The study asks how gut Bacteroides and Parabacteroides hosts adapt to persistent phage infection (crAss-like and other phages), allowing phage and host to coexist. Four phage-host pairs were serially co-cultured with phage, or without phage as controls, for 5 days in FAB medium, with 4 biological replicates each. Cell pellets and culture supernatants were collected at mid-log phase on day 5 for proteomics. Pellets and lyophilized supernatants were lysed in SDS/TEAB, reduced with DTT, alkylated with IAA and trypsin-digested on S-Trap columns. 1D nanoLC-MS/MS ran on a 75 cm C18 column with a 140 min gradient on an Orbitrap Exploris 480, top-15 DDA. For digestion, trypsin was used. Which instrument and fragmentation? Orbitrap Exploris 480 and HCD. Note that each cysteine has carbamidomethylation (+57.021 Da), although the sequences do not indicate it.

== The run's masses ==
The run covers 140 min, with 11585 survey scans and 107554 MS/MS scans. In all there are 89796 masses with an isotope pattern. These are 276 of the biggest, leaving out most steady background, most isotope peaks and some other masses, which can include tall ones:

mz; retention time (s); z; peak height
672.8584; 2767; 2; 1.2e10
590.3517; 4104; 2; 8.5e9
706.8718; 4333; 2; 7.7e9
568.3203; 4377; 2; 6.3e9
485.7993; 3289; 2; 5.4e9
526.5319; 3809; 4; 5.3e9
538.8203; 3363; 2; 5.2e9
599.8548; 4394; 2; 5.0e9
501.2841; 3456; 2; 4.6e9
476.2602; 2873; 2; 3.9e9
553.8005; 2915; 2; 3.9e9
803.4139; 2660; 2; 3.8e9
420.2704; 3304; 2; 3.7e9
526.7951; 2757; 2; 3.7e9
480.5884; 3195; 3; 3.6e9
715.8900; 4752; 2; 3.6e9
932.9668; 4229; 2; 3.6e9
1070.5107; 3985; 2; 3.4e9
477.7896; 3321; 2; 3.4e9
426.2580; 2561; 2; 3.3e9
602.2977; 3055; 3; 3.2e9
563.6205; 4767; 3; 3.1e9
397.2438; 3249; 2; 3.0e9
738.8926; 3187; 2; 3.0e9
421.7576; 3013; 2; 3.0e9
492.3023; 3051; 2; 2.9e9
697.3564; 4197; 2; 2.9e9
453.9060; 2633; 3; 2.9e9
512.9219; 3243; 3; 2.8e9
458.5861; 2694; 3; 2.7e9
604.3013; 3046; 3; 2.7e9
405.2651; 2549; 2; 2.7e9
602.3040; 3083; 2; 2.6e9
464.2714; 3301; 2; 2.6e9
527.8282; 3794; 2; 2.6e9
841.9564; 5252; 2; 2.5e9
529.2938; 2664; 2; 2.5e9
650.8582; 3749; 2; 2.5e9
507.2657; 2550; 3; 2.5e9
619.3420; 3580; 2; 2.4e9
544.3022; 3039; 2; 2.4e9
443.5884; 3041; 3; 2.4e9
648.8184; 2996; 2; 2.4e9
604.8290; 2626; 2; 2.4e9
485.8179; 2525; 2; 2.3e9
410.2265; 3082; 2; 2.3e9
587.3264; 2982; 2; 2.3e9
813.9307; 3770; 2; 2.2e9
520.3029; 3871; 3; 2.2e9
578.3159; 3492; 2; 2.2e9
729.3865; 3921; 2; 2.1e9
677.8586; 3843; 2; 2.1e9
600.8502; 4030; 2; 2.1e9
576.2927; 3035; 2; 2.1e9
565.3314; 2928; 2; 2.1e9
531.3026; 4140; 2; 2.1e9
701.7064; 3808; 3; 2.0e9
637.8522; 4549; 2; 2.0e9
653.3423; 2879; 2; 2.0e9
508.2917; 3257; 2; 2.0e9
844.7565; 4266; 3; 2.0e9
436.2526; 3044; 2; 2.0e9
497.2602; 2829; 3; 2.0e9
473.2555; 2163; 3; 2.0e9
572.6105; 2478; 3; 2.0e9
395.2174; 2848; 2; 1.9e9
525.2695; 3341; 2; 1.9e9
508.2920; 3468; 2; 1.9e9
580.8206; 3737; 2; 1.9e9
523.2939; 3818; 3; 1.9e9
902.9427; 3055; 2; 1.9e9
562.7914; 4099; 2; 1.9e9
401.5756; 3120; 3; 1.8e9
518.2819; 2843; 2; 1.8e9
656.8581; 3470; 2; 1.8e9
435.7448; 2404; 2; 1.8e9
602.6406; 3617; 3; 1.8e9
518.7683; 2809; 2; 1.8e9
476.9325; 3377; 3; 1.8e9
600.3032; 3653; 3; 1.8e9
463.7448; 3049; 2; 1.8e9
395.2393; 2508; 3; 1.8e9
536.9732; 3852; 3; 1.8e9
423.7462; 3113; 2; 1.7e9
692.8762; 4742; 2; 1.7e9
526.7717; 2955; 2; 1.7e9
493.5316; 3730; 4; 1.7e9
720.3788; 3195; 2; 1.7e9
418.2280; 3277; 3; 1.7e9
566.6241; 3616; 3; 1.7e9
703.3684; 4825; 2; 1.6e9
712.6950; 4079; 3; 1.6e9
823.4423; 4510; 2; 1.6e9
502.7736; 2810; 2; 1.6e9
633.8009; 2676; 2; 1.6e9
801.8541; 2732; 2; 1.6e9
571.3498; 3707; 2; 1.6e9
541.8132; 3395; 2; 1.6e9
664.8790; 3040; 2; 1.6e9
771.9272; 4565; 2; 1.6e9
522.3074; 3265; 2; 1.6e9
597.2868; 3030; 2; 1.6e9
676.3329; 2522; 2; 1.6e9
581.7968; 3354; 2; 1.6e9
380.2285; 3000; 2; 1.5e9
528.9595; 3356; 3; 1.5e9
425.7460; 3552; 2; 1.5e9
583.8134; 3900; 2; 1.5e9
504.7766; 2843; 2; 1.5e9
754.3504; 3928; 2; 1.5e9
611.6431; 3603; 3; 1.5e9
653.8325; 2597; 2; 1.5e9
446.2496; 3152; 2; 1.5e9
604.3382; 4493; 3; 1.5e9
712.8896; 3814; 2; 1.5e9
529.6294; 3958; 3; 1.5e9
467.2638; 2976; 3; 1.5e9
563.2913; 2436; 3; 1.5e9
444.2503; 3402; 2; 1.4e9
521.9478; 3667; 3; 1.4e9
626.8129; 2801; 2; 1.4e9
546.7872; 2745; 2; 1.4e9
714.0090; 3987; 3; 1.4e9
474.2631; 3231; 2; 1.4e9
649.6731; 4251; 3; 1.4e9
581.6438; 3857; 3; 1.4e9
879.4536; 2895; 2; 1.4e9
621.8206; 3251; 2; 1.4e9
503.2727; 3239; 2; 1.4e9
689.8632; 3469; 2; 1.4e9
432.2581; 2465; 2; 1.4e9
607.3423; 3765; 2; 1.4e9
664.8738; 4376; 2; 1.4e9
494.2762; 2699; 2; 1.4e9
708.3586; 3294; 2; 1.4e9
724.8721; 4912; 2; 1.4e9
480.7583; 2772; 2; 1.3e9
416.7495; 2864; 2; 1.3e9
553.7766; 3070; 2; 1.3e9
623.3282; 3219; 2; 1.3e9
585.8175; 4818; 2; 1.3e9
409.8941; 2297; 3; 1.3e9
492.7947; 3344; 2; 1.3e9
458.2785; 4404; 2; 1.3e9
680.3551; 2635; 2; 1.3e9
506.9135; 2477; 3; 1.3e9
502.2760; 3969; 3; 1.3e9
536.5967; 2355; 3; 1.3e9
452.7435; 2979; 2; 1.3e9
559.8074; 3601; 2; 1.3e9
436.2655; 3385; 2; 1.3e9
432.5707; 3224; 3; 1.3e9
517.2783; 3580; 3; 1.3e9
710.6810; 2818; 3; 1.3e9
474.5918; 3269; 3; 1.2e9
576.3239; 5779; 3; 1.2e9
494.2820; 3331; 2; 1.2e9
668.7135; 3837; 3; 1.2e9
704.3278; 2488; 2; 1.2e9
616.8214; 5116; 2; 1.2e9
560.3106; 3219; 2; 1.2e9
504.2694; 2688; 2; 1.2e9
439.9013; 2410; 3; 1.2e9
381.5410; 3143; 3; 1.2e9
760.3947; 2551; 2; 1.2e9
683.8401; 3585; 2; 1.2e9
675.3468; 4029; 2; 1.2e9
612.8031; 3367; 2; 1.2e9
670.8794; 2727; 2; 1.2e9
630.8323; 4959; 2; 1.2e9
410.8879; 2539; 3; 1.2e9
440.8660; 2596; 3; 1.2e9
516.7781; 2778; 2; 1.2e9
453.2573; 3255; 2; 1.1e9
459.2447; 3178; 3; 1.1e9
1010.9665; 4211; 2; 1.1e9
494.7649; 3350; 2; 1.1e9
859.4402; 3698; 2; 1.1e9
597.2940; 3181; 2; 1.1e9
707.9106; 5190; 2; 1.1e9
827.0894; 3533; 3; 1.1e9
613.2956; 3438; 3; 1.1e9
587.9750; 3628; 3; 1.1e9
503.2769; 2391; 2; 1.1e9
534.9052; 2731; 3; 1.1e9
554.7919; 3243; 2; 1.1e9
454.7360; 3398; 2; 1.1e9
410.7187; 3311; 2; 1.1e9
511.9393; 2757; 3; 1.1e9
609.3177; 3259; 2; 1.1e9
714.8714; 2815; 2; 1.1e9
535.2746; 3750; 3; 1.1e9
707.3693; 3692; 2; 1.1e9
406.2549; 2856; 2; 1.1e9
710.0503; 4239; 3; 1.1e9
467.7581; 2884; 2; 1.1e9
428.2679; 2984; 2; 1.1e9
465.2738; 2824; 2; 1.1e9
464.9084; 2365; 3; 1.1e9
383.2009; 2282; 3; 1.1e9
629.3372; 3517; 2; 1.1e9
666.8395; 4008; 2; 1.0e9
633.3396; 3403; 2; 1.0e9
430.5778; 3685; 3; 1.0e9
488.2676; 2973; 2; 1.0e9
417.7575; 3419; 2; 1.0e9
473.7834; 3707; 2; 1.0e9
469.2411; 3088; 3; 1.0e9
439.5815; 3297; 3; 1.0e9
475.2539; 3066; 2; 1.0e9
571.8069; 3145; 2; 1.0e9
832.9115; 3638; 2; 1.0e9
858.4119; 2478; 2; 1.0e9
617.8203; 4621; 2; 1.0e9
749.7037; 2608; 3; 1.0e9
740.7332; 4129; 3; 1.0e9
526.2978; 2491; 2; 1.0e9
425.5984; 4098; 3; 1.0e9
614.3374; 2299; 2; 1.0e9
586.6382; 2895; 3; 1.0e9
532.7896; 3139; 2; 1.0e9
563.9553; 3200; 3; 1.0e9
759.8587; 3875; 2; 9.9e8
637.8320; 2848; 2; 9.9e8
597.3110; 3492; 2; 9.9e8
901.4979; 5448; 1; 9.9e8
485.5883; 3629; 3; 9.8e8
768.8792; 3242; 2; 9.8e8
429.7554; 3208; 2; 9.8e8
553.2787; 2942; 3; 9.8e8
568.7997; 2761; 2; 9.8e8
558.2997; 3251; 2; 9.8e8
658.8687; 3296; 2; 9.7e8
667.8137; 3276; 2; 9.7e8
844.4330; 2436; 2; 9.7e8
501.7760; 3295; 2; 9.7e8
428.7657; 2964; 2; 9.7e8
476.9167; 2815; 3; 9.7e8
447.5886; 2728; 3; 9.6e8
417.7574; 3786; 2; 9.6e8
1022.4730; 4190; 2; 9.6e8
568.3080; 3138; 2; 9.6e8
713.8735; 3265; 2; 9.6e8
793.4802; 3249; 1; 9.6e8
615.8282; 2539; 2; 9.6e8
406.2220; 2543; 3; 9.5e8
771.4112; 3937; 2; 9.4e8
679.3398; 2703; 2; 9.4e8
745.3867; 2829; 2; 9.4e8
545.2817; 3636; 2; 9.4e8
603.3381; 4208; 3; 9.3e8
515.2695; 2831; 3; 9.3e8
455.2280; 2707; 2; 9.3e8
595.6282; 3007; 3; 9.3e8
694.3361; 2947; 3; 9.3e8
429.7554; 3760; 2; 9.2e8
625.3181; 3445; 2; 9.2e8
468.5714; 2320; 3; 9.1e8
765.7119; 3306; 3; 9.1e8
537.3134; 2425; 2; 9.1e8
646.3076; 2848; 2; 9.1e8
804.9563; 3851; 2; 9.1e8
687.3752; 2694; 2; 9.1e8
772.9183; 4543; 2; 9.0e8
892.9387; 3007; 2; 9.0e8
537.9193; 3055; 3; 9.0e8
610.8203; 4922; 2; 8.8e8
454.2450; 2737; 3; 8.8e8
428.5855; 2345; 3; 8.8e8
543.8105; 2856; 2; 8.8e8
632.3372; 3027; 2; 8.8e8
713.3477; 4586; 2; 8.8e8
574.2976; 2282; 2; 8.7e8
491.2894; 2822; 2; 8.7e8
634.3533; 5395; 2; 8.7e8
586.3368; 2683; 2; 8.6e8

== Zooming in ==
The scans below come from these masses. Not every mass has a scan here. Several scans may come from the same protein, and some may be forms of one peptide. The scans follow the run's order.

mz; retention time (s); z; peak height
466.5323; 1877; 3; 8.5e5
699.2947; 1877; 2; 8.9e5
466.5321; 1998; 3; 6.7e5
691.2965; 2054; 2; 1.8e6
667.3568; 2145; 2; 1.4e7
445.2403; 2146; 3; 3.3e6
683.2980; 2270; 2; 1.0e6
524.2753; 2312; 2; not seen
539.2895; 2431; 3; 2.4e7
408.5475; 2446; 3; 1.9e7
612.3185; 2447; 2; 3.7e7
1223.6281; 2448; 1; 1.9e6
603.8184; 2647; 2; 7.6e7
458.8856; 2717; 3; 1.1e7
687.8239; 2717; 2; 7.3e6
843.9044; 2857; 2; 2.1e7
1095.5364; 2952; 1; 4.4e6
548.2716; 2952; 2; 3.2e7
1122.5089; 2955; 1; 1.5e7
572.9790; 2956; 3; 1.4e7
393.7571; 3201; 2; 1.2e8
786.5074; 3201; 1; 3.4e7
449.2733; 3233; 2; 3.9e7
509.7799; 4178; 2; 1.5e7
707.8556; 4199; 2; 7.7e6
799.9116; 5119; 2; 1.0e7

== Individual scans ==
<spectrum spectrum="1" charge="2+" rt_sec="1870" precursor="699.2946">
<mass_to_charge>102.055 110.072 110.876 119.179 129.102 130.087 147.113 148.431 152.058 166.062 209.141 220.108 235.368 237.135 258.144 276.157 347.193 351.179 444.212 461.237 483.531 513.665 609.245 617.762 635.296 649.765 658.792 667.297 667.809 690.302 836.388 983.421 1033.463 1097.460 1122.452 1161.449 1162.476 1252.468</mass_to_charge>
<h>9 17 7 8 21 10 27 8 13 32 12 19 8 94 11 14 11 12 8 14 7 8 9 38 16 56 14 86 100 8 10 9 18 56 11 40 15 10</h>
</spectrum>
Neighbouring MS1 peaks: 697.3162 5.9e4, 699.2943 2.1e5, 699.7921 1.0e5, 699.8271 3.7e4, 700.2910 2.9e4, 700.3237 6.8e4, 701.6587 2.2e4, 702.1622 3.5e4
Candidates:
1. VHNM(+15.99)M(+15.99)YENAEK [firm]
Fragment assignments: 147.113 (y1+), 276.157 (y2+), 347.193 (y3+), 461.237 (y4+), 1161.449 (y9+), 649.765 (y10++), 237.135 (b2+), 351.179 (b3+), 1122.452 (b9+), 129.102 (y1-H2O+), 130.087 (y1-NH3+), 258.144 (y2-H2O+), 444.212 (y4-NH3+), 983.421 (y8-CH4SO+), 1097.460 (y9-CH4SO+), 617.762 (y10-CH4SO++), 209.141 (a2+), 667.297 (precursor-CH4SO++), 102.055 (immonium E), 110.072 (immonium H)

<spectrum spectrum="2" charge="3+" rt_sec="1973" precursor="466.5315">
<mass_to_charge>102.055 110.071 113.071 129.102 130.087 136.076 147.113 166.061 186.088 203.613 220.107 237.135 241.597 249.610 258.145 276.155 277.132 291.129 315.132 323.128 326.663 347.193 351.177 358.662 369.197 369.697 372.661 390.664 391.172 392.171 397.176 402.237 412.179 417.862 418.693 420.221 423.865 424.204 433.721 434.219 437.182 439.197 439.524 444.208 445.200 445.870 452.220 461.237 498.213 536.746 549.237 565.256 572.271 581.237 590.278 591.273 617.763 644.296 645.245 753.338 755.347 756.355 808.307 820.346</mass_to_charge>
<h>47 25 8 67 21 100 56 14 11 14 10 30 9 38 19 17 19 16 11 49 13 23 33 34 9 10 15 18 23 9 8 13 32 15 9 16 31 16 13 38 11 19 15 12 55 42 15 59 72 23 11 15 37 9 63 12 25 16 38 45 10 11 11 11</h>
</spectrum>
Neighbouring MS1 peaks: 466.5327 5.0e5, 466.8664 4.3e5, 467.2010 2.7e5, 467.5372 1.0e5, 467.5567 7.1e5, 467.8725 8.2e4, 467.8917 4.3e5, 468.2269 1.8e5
The same neutral mass as scan 1, at another charge, but 2 min later. Recurring here: scan 1's b2+, b3+, y1+, y2+, y3+ and y4+.
Candidates:
1. VHNM(+15.99)M(+15.99)YENAEK [firm]
Fragment assignments: 147.113 (y1+), 276.155 (y2+), 347.193 (y3+), 461.237 (y4+), 590.278 (y5+), 753.338 (y6+), 581.237 (y9++), 237.135 (b2+), 351.177 (b3+), 498.213 (b4+), 249.610 (b4++), 645.245 (b5+), 323.128 (b5++), 808.307 (b6+), 129.102 (y1-H2O+), 130.087 (y1-NH3+), 258.145 (y2-H2O+), 444.208 (y4-NH3+), 572.271 (y5-H2O+), 445.200 (precursor-CH4SO+++), 186.088 (int(NA)), 315.132 (int(ENA)), 102.055 (immonium E), 110.071 (immonium H), 136.076 (immonium Y)

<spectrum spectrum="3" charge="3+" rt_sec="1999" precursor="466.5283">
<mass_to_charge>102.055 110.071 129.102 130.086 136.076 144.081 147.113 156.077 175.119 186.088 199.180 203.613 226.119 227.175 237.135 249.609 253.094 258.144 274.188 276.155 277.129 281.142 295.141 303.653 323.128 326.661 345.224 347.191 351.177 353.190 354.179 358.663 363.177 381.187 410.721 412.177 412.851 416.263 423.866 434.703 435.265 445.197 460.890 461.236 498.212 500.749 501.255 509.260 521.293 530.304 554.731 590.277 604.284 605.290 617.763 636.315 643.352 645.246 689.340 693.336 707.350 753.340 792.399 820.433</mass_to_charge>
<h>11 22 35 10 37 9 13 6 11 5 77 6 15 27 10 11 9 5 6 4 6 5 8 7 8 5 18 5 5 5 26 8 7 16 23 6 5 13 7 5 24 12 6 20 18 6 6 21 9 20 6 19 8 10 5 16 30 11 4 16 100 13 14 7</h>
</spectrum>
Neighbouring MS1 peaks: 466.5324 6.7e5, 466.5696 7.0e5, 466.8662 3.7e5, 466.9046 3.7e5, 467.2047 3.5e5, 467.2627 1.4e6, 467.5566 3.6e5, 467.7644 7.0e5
Same precursor as scan 2 and at about the same time. Recurring here: that scan's b5+, b5++, y1+, y2+, y3+, y4+, y5+ and y6+.
Candidates:
1. VHNM(+15.99)M(+15.99)YENAEK [good]
Fragment assignments: 147.113 (y1+), 276.155 (y2+), 347.191 (y3+), 461.236 (y4+), 590.277 (y5+), 753.340 (y6+), 237.135 (b2+), 351.177 (b3+), 498.212 (b4+), 249.609 (b4++), 645.246 (b5+), 323.128 (b5++), 129.102 (y1-H2O+), 130.086 (y1-NH3+), 258.144 (y2-H2O+), 445.197 (precursor-CH4SO+++), 102.055 (immonium E), 110.071 (immonium H), 136.076 (immonium Y)

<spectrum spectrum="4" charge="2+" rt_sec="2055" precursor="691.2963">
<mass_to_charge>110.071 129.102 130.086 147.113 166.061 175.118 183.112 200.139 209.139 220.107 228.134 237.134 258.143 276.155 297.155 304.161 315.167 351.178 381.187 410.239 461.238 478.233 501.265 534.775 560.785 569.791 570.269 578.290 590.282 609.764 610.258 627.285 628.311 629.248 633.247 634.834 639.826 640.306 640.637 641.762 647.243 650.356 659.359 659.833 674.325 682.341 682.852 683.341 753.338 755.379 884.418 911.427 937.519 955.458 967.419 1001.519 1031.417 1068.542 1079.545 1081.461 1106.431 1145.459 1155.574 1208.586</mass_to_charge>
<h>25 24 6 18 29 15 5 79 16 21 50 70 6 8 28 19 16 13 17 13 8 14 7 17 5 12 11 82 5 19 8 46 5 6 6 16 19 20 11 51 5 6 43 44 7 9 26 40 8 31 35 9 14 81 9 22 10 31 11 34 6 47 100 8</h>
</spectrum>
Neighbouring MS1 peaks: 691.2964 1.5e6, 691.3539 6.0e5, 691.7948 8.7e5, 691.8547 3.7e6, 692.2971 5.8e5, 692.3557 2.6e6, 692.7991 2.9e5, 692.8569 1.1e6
Compared with scan 3, the neutral mass is about 15.99 Da lighter. Shared peaks include that scan's b2+, b3+, y1+, y2+, y4+, y5+ and y6+. Moved by the same mass: that scan's b5+ to 629.248.
Candidates:
1. VHNMM(+15.99)YENAEK [tentative]
2. VHNM(+15.99)MYENAEK [tentative]
The fragments leave the site open.
Fragment assignments under the best match: 147.113 (y1+), 276.155 (y2+), 461.238 (y4+), 590.282 (y5+), 753.338 (y6+), 1031.417 (y8+), 1145.459 (y9+), 641.762 (y10++), 237.134 (b2+), 351.178 (b3+), 629.248 (b5+), 1106.431 (b9+), 129.102 (y1-H2O+), 130.086 (y1-NH3+), 258.143 (y2-H2O+), 967.419 (y8-CH4SO+), 1081.461 (y9-CH4SO+), 609.764 (y10-CH4SO++), 633.247 (y10-NH3++), 209.139 (a2+), 110.071 (immonium H)
Probably mixed in: NISIAEKGHEER, charge 2, m/z 691.85; its peaks: 175.118 (y1+), 228.134 (b2+), 304.161 (y2+), 315.167 (b3+), 627.285 (y5+), 755.379 (y6+), 884.418 (y7+), 955.458 (y8+), 1068.542 (y9+), 1079.545 (b10+), 1155.574 (y10+), 1208.586 (b11+)

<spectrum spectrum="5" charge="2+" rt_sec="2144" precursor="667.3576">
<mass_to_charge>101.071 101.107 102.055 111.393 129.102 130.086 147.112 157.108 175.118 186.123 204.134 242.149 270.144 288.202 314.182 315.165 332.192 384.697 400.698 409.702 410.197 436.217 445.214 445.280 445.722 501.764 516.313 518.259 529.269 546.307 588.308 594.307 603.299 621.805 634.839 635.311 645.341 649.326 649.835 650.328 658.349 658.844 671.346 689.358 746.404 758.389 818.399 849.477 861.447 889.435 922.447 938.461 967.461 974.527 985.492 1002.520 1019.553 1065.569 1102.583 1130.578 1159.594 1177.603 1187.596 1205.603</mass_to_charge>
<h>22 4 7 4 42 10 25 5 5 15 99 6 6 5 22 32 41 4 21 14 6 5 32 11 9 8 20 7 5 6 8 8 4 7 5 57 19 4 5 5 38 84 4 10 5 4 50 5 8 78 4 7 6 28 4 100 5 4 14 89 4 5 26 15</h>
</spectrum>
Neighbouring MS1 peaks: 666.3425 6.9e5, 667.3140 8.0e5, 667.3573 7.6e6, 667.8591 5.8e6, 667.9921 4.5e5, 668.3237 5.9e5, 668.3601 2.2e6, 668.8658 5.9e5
Candidates:
1. RATTSATEALQGK [firm]
Fragment assignments: 147.112 (y1+), 204.134 (y2+), 332.192 (y3+), 445.280 (y4+), 516.313 (y5+), 746.404 (y7+), 1177.603 (y12+), 588.308 (b6+), 689.358 (b7+), 818.399 (b8+), 409.702 (b8++), 889.435 (b9+), 1002.520 (b10+), 501.764 (b10++), 1130.578 (b11+), 1187.596 (b12+), 594.307 (b12++), 129.102 (y1-H2O+), 130.086 (y1-NH3+), 186.123 (y2-H2O+), 314.182 (y3-H2O+), 315.165 (y3-NH3+), 1159.594 (y12-H2O+), 671.346 (b7-H2O+), 400.698 (b8-H2O++), 436.217 (b9-H2O++), 985.492 (b10-NH3+), 861.447 (a9+), 974.527 (a10+), 1102.583 (a11+), 658.349 (precursor-H2O++), 658.844 (precursor-NH3++), 242.149 (int(LQ)), 101.071 (immonium Q), 101.107 (immonium K), 102.055 (immonium E)

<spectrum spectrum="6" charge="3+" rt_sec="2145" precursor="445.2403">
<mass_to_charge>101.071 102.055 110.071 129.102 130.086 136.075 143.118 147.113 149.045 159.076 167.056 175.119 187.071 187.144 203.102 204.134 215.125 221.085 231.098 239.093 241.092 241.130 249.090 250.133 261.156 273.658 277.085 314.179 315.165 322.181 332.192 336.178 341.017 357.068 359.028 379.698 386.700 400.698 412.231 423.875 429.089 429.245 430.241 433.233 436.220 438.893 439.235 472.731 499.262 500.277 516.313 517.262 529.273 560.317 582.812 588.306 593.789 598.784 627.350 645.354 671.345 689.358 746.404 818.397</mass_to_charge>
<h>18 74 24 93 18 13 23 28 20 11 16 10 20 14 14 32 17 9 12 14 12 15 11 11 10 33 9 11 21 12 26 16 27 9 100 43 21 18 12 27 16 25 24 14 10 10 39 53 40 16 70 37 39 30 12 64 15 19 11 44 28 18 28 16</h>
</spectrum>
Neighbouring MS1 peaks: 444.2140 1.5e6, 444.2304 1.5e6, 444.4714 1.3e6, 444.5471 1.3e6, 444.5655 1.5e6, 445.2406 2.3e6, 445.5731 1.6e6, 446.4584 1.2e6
The same neutral mass as scan 5, at another charge and at about the same time. The peaks in common include that scan's b6+, b7+, b8+, y1+, y2+, y3+, y5+ and y7+.
Candidates:
1. RATTSATEALQGK [firm]
Fragment assignments: 147.113 (y1+), 204.134 (y2+), 332.192 (y3+), 516.313 (y5+), 645.354 (y6+), 746.404 (y7+), 430.241 (b4+), 588.306 (b6+), 689.358 (b7+), 818.397 (b8+), 129.102 (y1-H2O+), 130.086 (y1-NH3+), 315.165 (y3-NH3+), 627.350 (y6-H2O+), 314.179 (y6-H2O++), 412.231 (b4-H2O+), 499.262 (b5-H2O+), 250.133 (b5-H2O++), 671.345 (b7-H2O+), 336.178 (b7-H2O++), 400.698 (b8-H2O++), 436.220 (b9-H2O++), 560.317 (a6+), 439.235 (precursor-H2O+++), 101.071 (immonium Q), 102.055 (immonium E)

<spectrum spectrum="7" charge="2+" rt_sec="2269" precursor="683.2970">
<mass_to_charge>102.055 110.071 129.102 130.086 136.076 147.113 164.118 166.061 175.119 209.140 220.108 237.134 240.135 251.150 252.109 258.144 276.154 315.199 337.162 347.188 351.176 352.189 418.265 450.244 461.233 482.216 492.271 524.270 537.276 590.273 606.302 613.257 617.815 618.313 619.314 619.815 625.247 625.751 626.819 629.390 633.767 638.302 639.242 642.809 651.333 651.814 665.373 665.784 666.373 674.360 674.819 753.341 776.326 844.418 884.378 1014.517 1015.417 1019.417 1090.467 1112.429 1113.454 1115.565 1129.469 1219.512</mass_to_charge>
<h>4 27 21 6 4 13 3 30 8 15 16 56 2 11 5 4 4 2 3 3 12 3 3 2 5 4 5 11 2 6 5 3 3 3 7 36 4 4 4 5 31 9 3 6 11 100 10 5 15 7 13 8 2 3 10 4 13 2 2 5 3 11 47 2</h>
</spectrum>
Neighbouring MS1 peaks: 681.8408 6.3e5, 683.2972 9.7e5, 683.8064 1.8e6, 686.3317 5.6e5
Against scan 3, the neutral mass is about 31.98 Da lighter. Shared peaks include scan 3's b2+, b3+, y1+, y2+, y3+, y4+, y5+ and y6+. Moved by the same mass: scan 3's b5+ to 613.257.
Candidates:
1. VHNMMYENAEK [firm]
Fragment assignments: 147.113 (y1+), 276.154 (y2+), 347.188 (y3+), 461.233 (y4+), 590.273 (y5+), 753.341 (y6+), 884.378 (y7+), 1015.417 (y8+), 1129.469 (y9+), 633.767 (y10++), 237.134 (b2+), 351.176 (b3+), 482.216 (b4+), 613.257 (b5+), 776.326 (b6+), 1019.417 (b8+), 129.102 (y1-H2O+), 130.086 (y1-NH3+), 258.144 (y2-H2O+), 1112.429 (y9-NH3+), 625.247 (y10-NH3++), 209.140 (a2+), 252.109 (int(HN)), 102.055 (immonium E), 110.071 (immonium H), 136.076 (immonium Y), 625.751 (y10-NH3++ M+1)

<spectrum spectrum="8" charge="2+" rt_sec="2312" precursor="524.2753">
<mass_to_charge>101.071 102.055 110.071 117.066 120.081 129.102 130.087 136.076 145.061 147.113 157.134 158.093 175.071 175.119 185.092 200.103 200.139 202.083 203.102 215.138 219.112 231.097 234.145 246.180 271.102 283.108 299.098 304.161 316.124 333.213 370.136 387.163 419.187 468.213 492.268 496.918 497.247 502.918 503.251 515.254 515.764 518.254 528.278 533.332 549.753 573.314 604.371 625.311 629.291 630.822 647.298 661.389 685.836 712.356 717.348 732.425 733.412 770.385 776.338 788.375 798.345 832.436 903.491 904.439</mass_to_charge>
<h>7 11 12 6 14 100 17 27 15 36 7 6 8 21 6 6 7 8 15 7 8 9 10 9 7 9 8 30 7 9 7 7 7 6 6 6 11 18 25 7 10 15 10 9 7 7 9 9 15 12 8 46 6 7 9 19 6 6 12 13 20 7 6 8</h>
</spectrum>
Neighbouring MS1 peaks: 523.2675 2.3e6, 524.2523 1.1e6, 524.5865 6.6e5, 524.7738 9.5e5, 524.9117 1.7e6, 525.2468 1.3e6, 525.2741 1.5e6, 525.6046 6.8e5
Candidates:
1. SGGNAGASISVK [firm]
Fragment assignments: 147.113 (y1+), 246.180 (y2+), 333.213 (y3+), 533.332 (y5+), 604.371 (y6+), 661.389 (y7+), 732.425 (y8+), 903.491 (y10+), 145.061 (b2+), 202.083 (b3+), 316.124 (b4+), 387.163 (b5+), 129.102 (y1-H2O+), 130.087 (y1-NH3+), 299.098 (b4-NH3+), 370.136 (b5-NH3+), 117.066 (a2+), 515.764 (precursor-NH3++), 200.103 (int(AGA))

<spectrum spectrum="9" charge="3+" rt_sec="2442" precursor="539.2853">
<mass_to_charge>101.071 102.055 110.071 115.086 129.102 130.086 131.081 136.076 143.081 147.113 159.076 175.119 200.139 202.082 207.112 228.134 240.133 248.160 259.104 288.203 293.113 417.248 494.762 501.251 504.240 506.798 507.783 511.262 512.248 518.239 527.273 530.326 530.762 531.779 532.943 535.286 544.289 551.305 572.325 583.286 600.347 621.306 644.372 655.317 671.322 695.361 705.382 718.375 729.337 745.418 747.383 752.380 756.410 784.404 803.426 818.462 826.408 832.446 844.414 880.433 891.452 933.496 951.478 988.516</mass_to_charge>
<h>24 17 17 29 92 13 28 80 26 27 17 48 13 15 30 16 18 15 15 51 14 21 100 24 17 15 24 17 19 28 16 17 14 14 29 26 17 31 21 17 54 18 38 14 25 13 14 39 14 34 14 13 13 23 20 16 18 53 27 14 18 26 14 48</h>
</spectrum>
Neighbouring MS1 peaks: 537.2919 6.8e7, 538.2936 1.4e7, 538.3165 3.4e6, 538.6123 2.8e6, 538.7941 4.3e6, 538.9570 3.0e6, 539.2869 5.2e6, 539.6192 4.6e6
Candidates:
1. QKSGQPGTSTNLEIR [firm]
Fragment assignments: 175.119 (y1+), 288.203 (y2+), 417.248 (y3+), 530.326 (y4+), 644.372 (y5+), 745.418 (y6+), 832.446 (y7+), 933.496 (y8+), 544.289 (y10++), 535.286 (y10-H2O++), 240.133 (b2-NH3+), 511.262 (b5-H2O+), 512.248 (b5-NH3+), 101.071 (a1+), 102.055 (immonium E)

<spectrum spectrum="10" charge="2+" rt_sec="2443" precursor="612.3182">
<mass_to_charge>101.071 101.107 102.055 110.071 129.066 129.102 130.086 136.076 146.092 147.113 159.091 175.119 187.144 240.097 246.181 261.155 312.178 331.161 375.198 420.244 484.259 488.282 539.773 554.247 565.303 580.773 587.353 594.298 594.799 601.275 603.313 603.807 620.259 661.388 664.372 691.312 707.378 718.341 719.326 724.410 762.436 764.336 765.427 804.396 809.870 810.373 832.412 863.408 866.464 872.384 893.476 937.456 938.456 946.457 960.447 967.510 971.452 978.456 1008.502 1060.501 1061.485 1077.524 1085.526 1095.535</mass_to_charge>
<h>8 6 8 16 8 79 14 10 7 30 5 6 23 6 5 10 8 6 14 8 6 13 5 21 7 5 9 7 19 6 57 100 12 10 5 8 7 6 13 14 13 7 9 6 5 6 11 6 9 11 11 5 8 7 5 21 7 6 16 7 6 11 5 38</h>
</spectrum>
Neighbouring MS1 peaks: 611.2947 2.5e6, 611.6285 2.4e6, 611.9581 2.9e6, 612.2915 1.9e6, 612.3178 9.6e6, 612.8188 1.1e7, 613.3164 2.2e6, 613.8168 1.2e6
Candidates:
1. KSDMTGAISSVK [firm]
Fragment assignments: 147.113 (y1+), 246.181 (y2+), 420.244 (y4+), 661.388 (y7+), 762.436 (y8+), 893.476 (y9+), 1008.502 (y10+), 1095.535 (y11+), 331.161 (b3+), 691.312 (b7+), 804.396 (b8+), 978.456 (b10+), 1077.524 (b11+), 129.102 (y1-H2O+), 130.086 (y1-NH3+), 960.447 (b10-H2O+), 1060.501 (b11-NH3+), 101.107 (a1+), 603.313 (precursor-H2O++), 603.807 (precursor-NH3++)
Probably mixed in: AGETTTVTAVM(+15.99)K, charge 2, m/z 612.81; its peaks: 129.066 (b2+), 565.303 (y5+), 664.372 (y6+), 866.464 (y8+), 967.510 (y9+)

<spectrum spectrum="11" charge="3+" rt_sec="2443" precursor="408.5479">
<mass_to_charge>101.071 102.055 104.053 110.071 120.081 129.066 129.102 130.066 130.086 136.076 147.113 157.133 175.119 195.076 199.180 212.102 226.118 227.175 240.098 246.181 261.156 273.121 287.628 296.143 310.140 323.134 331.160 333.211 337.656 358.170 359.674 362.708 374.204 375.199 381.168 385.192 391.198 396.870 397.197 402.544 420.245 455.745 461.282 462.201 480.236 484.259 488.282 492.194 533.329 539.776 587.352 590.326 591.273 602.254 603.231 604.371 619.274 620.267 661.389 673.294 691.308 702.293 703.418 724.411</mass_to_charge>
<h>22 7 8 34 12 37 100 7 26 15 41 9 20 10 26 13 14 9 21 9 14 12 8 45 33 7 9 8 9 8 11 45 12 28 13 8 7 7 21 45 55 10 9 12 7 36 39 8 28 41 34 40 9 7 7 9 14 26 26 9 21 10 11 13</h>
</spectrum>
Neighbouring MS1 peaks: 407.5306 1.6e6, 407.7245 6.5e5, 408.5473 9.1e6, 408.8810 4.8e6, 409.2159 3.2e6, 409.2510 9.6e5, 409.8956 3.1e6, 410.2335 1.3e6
Same neutral mass as scan 10, in a different charge state and at about the same time. Recurring here: scan 10's b3+, b7+, y1+, y2+, y4+ and y7+.
Candidates:
1. KSDMTGAISSVK [firm]
Fragment assignments: 147.113 (y1+), 246.181 (y2+), 333.211 (y3+), 420.245 (y4+), 533.329 (y5+), 604.371 (y6+), 661.389 (y7+), 331.160 (b3+), 462.201 (b4+), 620.267 (b6+), 691.308 (b7+), 129.102 (y1-H2O+), 130.086 (y1-NH3+), 273.121 (b5-H2O++), 602.254 (b6-H2O+), 673.294 (b7-H2O+), 402.544 (precursor-H2O+++), 104.053 (immonium M)

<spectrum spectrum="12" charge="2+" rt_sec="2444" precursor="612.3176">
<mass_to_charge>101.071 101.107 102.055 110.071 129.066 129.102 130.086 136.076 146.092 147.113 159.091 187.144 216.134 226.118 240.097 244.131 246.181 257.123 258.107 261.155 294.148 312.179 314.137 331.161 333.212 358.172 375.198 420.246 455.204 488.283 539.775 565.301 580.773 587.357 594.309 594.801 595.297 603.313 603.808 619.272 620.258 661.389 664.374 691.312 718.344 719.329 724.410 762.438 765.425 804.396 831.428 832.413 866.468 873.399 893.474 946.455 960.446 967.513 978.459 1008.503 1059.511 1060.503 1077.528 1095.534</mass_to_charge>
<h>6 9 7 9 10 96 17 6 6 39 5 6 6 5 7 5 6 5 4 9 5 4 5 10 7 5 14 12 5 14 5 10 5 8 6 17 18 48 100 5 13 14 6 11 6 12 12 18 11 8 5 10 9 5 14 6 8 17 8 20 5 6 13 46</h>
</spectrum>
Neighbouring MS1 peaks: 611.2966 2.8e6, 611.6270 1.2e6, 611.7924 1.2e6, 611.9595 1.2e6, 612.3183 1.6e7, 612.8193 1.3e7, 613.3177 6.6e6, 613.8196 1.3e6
Same precursor as scan 10 and at about the same time. Shared peaks include that scan's y1+, y2+, y4+, y7+, y8+, y9+, y10+ and y11+.
Candidates:
1. KSDMTGAISSVK [firm]
Fragment assignments: 147.113 (y1+), 246.181 (y2+), 333.212 (y3+), 420.246 (y4+), 661.389 (y7+), 762.438 (y8+), 893.474 (y9+), 1008.503 (y10+), 1095.534 (y11+), 216.134 (b2+), 331.161 (b3+), 691.312 (b7+), 804.396 (b8+), 978.459 (b10+), 1077.528 (b11+), 129.102 (y1-H2O+), 130.086 (y1-NH3+), 314.137 (b3-NH3+), 960.446 (b10-H2O+), 1059.511 (b11-H2O+), 1060.503 (b11-NH3+), 101.107 (a1+), 603.313 (precursor-H2O++), 603.808 (precursor-NH3++)
Probably mixed in: AGETTTVTAVM(+15.99)K, charge 2, m/z 612.81; its peaks: 129.066 (b2+), 258.107 (b3+), 294.148 (y2+), 565.301 (y5+), 664.374 (y6+), 866.468 (y8+), 967.513 (y9+)

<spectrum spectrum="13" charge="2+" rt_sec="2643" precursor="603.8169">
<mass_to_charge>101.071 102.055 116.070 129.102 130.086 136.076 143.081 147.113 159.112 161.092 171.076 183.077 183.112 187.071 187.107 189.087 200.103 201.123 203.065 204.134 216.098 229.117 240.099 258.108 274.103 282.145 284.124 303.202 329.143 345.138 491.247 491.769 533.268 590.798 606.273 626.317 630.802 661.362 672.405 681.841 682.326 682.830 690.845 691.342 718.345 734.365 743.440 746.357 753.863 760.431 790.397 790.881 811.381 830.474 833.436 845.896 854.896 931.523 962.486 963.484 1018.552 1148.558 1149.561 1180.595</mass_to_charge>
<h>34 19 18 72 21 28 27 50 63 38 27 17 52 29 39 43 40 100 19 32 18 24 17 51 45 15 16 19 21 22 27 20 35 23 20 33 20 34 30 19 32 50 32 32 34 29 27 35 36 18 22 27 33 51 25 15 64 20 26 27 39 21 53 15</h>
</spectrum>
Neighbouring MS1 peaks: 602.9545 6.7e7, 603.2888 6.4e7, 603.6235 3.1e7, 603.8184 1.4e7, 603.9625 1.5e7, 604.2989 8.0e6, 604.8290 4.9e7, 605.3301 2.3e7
Candidates:
1. STSTSAANALVGK [firm]
Fragment assignments: 147.113 (y1+), 204.134 (y2+), 303.202 (y3+), 672.405 (y7+), 743.440 (y8+), 830.474 (y9+), 931.523 (y10+), 1018.552 (y11+), 189.087 (b2+), 606.273 (b7+), 129.102 (y1-H2O+), 130.086 (y1-NH3+), 187.107 (y2-NH3+), 171.076 (b2-H2O+), 258.108 (b3-H2O+), 161.092 (a2+)
Probably mixed in: VSDAASQWEVKDGSAEK, charge 3, m/z 602.95; its peaks: 491.247 (y5+), 734.365 (y7+), 833.436 (y8+), 1148.558 (y10+)

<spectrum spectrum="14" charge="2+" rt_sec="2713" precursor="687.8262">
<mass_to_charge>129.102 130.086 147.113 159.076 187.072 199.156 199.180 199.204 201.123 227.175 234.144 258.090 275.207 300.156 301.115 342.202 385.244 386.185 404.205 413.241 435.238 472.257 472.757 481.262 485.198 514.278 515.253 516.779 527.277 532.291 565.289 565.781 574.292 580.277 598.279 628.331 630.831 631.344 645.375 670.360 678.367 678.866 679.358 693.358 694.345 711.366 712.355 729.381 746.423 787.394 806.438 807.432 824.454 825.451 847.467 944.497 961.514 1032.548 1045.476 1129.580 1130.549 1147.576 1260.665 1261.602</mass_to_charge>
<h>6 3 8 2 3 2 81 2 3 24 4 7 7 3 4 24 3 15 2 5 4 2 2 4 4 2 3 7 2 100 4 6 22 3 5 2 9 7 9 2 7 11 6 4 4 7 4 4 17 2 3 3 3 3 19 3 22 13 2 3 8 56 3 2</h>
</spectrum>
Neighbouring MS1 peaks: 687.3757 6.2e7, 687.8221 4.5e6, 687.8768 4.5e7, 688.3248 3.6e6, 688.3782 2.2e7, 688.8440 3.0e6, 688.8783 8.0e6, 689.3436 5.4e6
Candidates:
1. LSEEEFYKDSK [good]
Fragment assignments: 147.113 (y1+), 234.144 (y2+), 787.394 (y6+), 1045.476 (y8+), 201.123 (b2+), 129.102 (y1-H2O+), 130.086 (y1-NH3+)
Probably mixed in: LIDANTTIPCKK, charge 2, m/z 687.37; its peaks: 227.175 (b2+), 275.207 (y2+), 342.202 (b3+), 413.241 (b4+), 435.238 (y3+), 527.277 (b5+), 532.291 (y4+), 628.331 (b6+), 645.375 (y5+), 746.423 (y6+), 847.467 (y7+), 961.514 (y8+), 1032.548 (y9+), 1147.576 (y10+), 1260.665 (y11+)

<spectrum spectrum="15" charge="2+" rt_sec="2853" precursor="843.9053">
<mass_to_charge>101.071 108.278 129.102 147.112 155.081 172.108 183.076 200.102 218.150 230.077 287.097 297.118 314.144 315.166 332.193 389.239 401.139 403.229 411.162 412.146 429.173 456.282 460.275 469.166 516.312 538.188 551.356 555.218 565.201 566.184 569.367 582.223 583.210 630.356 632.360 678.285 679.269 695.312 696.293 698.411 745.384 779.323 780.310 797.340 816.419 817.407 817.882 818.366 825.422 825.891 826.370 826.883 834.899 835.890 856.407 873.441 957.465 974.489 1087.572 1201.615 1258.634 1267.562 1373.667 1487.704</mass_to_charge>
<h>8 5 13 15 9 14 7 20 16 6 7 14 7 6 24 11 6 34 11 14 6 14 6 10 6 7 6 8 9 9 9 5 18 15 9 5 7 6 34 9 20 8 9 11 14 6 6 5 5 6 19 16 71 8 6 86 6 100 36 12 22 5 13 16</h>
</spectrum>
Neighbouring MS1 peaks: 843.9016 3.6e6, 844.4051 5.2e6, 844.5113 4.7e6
Candidates:
1. QANDGNLTGADNIANAK [firm]
Fragment assignments: 147.112 (y1+), 218.150 (y2+), 332.193 (y3+), 403.229 (y4+), 516.312 (y5+), 630.356 (y6+), 745.384 (y7+), 816.419 (y8+), 873.441 (y9+), 974.489 (y10+), 1087.572 (y11+), 1201.615 (y12+), 1258.634 (y13+), 1373.667 (y14+), 1487.704 (y15+), 200.102 (b2+), 314.144 (b3+), 429.173 (b4+), 129.102 (y1-H2O+), 315.166 (y3-NH3+), 856.407 (y9-NH3+), 957.465 (y10-NH3+), 183.076 (b2-NH3+), 297.118 (b3-NH3+), 411.162 (b4-H2O+), 412.146 (b4-NH3+), 469.166 (b5-NH3+), 582.223 (b6-H2O+), 583.210 (b6-NH3+), 695.312 (b7-H2O+), 696.293 (b7-NH3+), 797.340 (b8-NH3+), 1267.562 (b13-NH3+), 101.071 (a1+), 172.108 (a2+), 834.899 (precursor-H2O++), 230.077 (int(ND)), 287.097 (int(NDG)), 401.139 (int(NDGN))

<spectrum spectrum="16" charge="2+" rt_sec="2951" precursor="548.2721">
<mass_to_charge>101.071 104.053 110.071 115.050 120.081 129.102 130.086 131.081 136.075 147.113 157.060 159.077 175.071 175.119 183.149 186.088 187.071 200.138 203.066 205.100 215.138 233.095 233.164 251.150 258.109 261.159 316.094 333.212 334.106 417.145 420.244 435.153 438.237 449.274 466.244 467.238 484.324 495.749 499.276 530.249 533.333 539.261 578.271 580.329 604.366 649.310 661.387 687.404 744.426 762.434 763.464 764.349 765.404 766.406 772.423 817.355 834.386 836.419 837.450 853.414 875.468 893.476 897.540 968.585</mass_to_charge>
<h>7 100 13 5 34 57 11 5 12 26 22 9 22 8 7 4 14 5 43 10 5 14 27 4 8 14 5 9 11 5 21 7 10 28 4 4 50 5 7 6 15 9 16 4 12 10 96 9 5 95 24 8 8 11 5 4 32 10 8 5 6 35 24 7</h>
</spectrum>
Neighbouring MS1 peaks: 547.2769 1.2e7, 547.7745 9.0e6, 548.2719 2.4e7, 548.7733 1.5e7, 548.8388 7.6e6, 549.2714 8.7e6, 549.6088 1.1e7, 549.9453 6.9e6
Compared with scan 12, this peptide measures about 128.09 Da lighter. Recurring here: that scan's y1+, y3+, y4+, y7+, y8+ and y9+. Moved by the same mass: that scan's b3+ to 203.066 (b2+ here).
Candidates:
1. SDMTGAISSVK [firm]
Fragment assignments: 147.113 (y1+), 333.212 (y3+), 420.244 (y4+), 533.333 (y5+), 604.366 (y6+), 661.387 (y7+), 762.434 (y8+), 893.476 (y9+), 203.066 (b2+), 334.106 (b3+), 435.153 (b4+), 129.102 (y1-H2O+), 130.086 (y1-NH3+), 744.426 (y8-H2O+), 875.468 (y9-H2O+), 438.237 (y9-H2O++), 495.749 (y10-H2O++), 316.094 (b3-H2O+), 417.145 (b4-H2O+), 175.071 (a2+), 539.261 (precursor-H2O++), 131.081 (int(TG-CO)), 159.077 (int(TG)), 205.100 (int(MT-CO)), 233.095 (int(MT)), 104.053 (immonium M)

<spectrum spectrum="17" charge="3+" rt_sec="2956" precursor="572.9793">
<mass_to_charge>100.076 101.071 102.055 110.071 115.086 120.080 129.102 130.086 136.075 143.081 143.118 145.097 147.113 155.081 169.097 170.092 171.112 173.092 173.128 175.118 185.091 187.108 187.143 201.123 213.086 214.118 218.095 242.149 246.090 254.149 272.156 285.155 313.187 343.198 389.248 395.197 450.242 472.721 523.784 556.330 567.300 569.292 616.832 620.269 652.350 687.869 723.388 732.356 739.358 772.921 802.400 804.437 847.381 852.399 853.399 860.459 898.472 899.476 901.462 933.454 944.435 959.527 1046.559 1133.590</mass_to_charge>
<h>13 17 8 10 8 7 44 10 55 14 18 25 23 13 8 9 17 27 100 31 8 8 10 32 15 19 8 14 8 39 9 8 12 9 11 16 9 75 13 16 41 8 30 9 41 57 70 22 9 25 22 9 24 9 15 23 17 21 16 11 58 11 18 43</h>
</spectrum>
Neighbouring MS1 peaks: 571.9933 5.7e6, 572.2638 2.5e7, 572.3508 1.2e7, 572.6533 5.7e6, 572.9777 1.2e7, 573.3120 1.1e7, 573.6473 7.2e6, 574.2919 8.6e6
Candidates:
1. ATVAAAVSSVNNKDLTR [firm]
Fragment assignments: 175.118 (y1+), 389.248 (y3+), 860.459 (y7+), 959.527 (y8+), 1046.559 (y9+), 523.784 (y9++), 1133.590 (y10+), 567.300 (y10++), 616.832 (y11++), 652.350 (y12++), 687.869 (y13++), 723.388 (y14++), 772.921 (y15++), 173.092 (b2+), 343.198 (b4+), 155.081 (b2-H2O+), 254.149 (b3-H2O+), 145.097 (a2+), 214.118 (int(AAA)), 242.149 (int(VAA)), 313.187 (int(VAAA))
Probably mixed in: TVPDYTGYTK, charge 2, m/z 572.78; its peaks: 147.113 (y1+), 201.123 (b2+), 569.292 (y5+), 732.356 (y6+), 847.381 (y7+), 944.435 (y8+)

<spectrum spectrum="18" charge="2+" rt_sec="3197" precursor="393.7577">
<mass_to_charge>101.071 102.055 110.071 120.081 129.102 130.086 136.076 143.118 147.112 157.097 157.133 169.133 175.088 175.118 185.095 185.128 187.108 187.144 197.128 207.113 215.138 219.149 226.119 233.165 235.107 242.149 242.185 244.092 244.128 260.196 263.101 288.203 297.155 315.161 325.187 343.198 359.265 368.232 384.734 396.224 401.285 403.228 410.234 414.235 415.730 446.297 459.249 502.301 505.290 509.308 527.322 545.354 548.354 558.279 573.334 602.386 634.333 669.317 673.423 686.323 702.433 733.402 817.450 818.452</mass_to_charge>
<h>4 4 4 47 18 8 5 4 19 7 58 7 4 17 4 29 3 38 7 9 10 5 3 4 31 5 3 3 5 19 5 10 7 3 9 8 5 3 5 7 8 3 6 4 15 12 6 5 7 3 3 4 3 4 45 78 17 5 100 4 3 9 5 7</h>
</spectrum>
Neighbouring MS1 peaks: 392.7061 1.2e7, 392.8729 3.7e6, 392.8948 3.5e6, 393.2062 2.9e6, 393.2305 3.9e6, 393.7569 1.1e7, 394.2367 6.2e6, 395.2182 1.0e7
Candidates:
1. IAGVSVLK [firm]
Fragment assignments: 147.112 (y1+), 260.196 (y2+), 359.265 (y3+), 446.297 (y4+), 602.386 (y6+), 673.423 (y7+), 185.128 (b2+), 242.149 (b3+), 527.322 (b6+), 129.102 (y1-H2O+), 130.086 (y1-NH3+), 242.185 (y2-H2O+), 215.138 (y4-NH3++), 509.308 (b6-H2O+), 157.133 (a2+), 157.097 (int(GV)), 187.108 (int(VS)), 226.119 (int(GVS-H2O)), 244.128 (int(GVS)), 343.198 (int(GVSV))

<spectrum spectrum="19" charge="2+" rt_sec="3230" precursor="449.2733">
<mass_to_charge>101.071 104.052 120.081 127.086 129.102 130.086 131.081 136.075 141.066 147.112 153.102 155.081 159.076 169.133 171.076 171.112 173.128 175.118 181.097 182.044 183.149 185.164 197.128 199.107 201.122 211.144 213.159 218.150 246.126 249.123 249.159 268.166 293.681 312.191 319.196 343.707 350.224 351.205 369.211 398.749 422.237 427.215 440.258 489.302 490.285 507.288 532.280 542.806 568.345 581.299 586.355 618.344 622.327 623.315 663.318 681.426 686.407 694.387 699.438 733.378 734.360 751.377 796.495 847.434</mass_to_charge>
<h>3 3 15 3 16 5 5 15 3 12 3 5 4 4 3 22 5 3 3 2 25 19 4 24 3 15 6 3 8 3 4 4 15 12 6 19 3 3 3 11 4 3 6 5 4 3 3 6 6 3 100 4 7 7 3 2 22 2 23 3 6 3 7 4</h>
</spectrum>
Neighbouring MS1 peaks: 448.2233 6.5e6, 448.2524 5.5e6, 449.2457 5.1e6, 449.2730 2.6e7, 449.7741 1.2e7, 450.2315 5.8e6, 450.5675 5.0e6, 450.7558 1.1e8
Candidates:
1. TPLPGLTAK [firm]
Fragment assignments: 147.112 (y1+), 218.150 (y2+), 319.196 (y3+), 489.302 (y5+), 586.355 (y6+), 293.681 (y6++), 699.438 (y7+), 350.224 (y7++), 796.495 (y8+), 398.749 (y8++), 199.107 (b2+), 312.191 (b3+), 129.102 (y1-H2O+), 130.086 (y1-NH3+), 201.122 (y2-NH3+), 568.345 (y6-H2O+), 681.426 (y7-H2O+), 181.097 (b2-H2O+), 171.112 (a2+), 127.086 (int(PG-CO)), 155.081 (int(PG)), 183.149 (int(PL-CO)), 211.144 (int(PL)), 268.166 (int(LPG)), 369.211 (int(PGLT))

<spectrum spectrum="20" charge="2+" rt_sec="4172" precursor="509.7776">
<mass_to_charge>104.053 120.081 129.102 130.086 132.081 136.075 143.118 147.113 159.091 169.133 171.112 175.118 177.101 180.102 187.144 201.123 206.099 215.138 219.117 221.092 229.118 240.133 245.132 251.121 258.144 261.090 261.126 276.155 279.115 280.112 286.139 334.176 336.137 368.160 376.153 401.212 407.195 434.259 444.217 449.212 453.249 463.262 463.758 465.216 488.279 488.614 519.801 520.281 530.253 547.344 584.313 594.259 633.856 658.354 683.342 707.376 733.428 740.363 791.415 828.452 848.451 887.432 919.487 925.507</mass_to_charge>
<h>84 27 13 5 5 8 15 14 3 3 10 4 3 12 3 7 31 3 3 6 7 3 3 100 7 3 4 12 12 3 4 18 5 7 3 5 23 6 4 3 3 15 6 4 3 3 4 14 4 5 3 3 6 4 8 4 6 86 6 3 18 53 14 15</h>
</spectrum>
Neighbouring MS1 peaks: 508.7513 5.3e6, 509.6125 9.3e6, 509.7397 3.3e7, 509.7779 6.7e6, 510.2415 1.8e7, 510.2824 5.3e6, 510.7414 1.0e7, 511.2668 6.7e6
Candidates:
1. VADWISSIK [good]
Fragment assignments: 147.113 (y1+), 434.259 (y4+), 547.344 (y5+), 733.428 (y6+), 848.451 (y7+), 919.487 (y8+), 171.112 (b2+), 286.139 (b3+), 129.102 (y1-H2O+), 130.086 (y1-NH3+), 143.118 (a2+), 258.144 (a3+), 159.091 (immonium W)
Probably mixed in: MFGYLMEK, charge 2, m/z 509.74; its peaks: 276.155 (y2+), 279.115 (b2+), 336.137 (b3+), 407.195 (y3+), 520.281 (y4+), 683.342 (y5+), 740.363 (y6+), 887.432 (y7+)

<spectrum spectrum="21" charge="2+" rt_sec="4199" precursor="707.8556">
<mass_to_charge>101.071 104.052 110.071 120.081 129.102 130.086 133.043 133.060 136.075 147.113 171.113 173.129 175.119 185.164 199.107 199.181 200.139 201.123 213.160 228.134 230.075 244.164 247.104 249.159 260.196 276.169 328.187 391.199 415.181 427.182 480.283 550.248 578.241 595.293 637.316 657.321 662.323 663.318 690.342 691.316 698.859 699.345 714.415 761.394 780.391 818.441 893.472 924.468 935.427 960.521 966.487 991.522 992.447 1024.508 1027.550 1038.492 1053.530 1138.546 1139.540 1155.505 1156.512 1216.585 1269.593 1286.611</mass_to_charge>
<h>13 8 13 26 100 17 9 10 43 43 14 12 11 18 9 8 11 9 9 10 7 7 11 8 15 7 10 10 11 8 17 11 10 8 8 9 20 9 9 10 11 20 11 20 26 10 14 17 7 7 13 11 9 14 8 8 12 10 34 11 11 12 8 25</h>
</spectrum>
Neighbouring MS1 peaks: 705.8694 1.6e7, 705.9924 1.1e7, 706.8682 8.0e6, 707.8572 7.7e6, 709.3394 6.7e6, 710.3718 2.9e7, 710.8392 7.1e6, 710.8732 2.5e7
Candidates:
1. KFDMLNADGYLK [firm]
Fragment assignments: 147.113 (y1+), 260.196 (y2+), 480.283 (y4+), 780.391 (y7+), 893.472 (y8+), 1024.508 (y9+), 1139.540 (y10+), 1286.611 (y11+), 276.169 (b2+), 391.199 (b3+), 935.427 (b8+), 992.447 (b9+), 1155.505 (b10+), 129.102 (y1-H2O+), 130.086 (y1-NH3+), 1269.593 (y11-NH3+), 698.859 (precursor-H2O++), 699.345 (precursor-NH3++), 104.052 (immonium M), 120.081 (immonium F), 136.075 (immonium Y), 1156.512 (b10+ M+1)

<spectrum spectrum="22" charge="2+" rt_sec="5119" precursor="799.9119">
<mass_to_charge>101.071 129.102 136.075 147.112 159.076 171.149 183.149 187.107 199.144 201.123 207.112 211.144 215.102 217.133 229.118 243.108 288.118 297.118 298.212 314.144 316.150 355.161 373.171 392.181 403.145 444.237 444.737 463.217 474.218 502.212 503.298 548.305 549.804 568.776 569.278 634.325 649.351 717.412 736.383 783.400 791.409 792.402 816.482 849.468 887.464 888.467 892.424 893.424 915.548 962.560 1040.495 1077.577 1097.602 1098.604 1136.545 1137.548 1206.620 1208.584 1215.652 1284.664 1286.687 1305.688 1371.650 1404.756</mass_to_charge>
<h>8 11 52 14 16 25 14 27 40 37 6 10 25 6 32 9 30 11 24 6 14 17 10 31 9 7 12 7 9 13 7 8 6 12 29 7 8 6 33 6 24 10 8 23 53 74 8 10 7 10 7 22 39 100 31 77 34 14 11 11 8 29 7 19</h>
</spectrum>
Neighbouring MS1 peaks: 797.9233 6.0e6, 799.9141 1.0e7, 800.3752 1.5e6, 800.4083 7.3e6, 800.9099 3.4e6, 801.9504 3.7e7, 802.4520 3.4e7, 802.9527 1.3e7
Candidates:
1. DVTGEPLPGVNIMEK [firm]
Fragment assignments: 147.112 (y1+), 634.325 (y5+), 887.464 (y8+), 444.237 (y8++), 1097.602 (y10+), 215.102 (b2+), 316.150 (b3+), 373.171 (b4+), 502.212 (b5+), 129.102 (y1-H2O+), 355.161 (b4-H2O+), 187.107 (a2+), 474.218 (a5+)
Probably mixed in: DIYAPFTDEEISAK, charge 2, m/z 799.88; its peaks: 229.118 (b2+), 392.181 (b3+), 463.217 (b4+), 892.424 (y8+), 1136.545 (y10+)

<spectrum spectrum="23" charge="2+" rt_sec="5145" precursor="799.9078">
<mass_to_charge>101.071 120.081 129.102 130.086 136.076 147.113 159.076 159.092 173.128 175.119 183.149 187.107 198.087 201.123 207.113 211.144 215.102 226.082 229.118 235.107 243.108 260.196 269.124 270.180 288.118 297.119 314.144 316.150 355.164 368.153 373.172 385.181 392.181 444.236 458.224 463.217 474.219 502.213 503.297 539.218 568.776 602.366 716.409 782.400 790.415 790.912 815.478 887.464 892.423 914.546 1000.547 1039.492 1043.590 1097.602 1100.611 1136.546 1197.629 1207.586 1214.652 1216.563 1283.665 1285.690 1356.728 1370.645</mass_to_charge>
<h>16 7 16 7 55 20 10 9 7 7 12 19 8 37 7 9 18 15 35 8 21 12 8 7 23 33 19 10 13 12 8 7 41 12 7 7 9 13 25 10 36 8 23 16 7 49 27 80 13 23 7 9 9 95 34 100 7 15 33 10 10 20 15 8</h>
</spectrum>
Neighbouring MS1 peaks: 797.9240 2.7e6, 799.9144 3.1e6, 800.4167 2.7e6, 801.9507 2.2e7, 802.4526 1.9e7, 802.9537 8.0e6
The same precursor as scan 22 and at about the same time. Recurring here: that scan's b2+, b3+, b4+, b5+, y1+, y8+, y8++ and y10+.
Candidates:
1. DVTGEPLPGVNIMEK [firm]
Fragment assignments: 147.113 (y1+), 790.415 (y7+), 887.464 (y8+), 444.236 (y8++), 1000.547 (y9+), 1097.602 (y10+), 1283.665 (y12+), 215.102 (b2+), 316.150 (b3+), 373.172 (b4+), 502.213 (b5+), 129.102 (y1-H2O+), 130.086 (y1-NH3+), 355.164 (b4-H2O+), 187.107 (a2+), 474.219 (a5+), 288.118 (int(TGE))
Probably mixed in: DIYAPFTDEEISAK, charge 2, m/z 799.88; its peaks: 229.118 (b2+), 392.181 (b3+), 463.217 (b4+), 892.423 (y8+), 1039.492 (y9+), 1136.546 (y10+), 1207.586 (y11+), 1370.645 (y12+)

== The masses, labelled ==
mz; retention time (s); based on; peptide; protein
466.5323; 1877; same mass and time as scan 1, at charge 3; VHNM(+15.99)M(+15.99)YENAEK; TonB-dependent receptor (A0A415MXN0)
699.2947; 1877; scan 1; VHNM(+15.99)M(+15.99)YENAEK; TonB-dependent receptor (A0A415MXN0)
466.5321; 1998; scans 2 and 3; VHNM(+15.99)M(+15.99)YENAEK; TonB-dependent receptor (A0A415MXN0)
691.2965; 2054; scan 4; VHNMM(+15.99)YENAEK (site uncertain); TonB-dependent receptor (A0A415MXN0)
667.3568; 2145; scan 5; RATTSATEALQGK; TonB-dependent receptor (A0A415MXN0)
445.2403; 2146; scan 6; RATTSATEALQGK; TonB-dependent receptor (A0A415MXN0)
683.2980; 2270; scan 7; VHNMMYENAEK; TonB-dependent receptor (A0A415MXN0)
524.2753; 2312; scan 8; SGGNAGASISVK; TonB-dependent receptor (A0A415MXN0)
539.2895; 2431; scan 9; QKSGQPGTSTNLEIR; Vitamin B12 transporter BtuB (A0A6N2TQ28)
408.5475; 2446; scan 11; KSDMTGAISSVK; TonB-dependent receptor (A0A415MXN0)
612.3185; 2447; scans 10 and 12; KSDMTGAISSVK; TonB-dependent receptor (A0A415MXN0)
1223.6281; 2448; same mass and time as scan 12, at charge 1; KSDMTGAISSVK; TonB-dependent receptor (A0A415MXN0)
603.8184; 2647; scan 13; STSTSAANALVGK; Vitamin B12 transporter BtuB (A0A6N2TQ28)
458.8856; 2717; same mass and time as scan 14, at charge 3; LSEEEFYKDSK; Vitamin B12 transporter BtuB (A0A6N2TQ28)
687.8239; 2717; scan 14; LSEEEFYKDSK; Vitamin B12 transporter BtuB (A0A6N2TQ28)
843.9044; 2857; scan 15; QANDGNLTGADNIANAK; Vitamin B12 transporter BtuB (A0A6N2TQ28)
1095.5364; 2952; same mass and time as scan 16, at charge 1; SDMTGAISSVK; TonB-dependent receptor (A0A415MXN0)
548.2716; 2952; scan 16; SDMTGAISSVK; TonB-dependent receptor (A0A415MXN0)
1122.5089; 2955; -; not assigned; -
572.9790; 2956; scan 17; ATVAAAVSSVNNKDLTR; Vitamin B12 transporter BtuB (A0A6N2TQ28)
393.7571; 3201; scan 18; IAGVSVLK; TonB-dependent receptor (A0A415MXN0)
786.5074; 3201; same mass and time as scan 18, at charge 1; IAGVSVLK; TonB-dependent receptor (A0A415MXN0)
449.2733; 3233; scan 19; TPLPGLTAK; Vitamin B12 transporter BtuB (A0A6N2TQ28)
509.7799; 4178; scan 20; VADWISSIK; Vitamin B12 transporter BtuB (A0A6N2TQ28)
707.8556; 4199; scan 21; KFDMLNADGYLK; TonB-dependent receptor (A0A415MXN0)
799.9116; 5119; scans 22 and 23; DVTGEPLPGVNIMEK; Vitamin B12 transporter BtuB (A0A6N2TQ28)

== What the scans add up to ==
- Scans 1, 2, 3, 4, 5, 6, 7, 8, 10, 11, 12, 16, 18 and 21: 7 peptides of TonB-dependent receptor (DWZ95_21080, A0A415MXN0, Bacteroides intestinalis). These scans cover residues 123-134, 141-173 and 256-278 of its 1041 residues.
- Scans 9, 13, 14, 15, 17, 19, 20, 22 and 23: 8 peptides of Vitamin B12 transporter BtuB (btuB_4, A0A6N2TQ28, Bacteroides intestinalis). These scans cover residues 44-58, 128-157, 165-179, 275-291, 467-475 and 640-659 of its 1084 residues.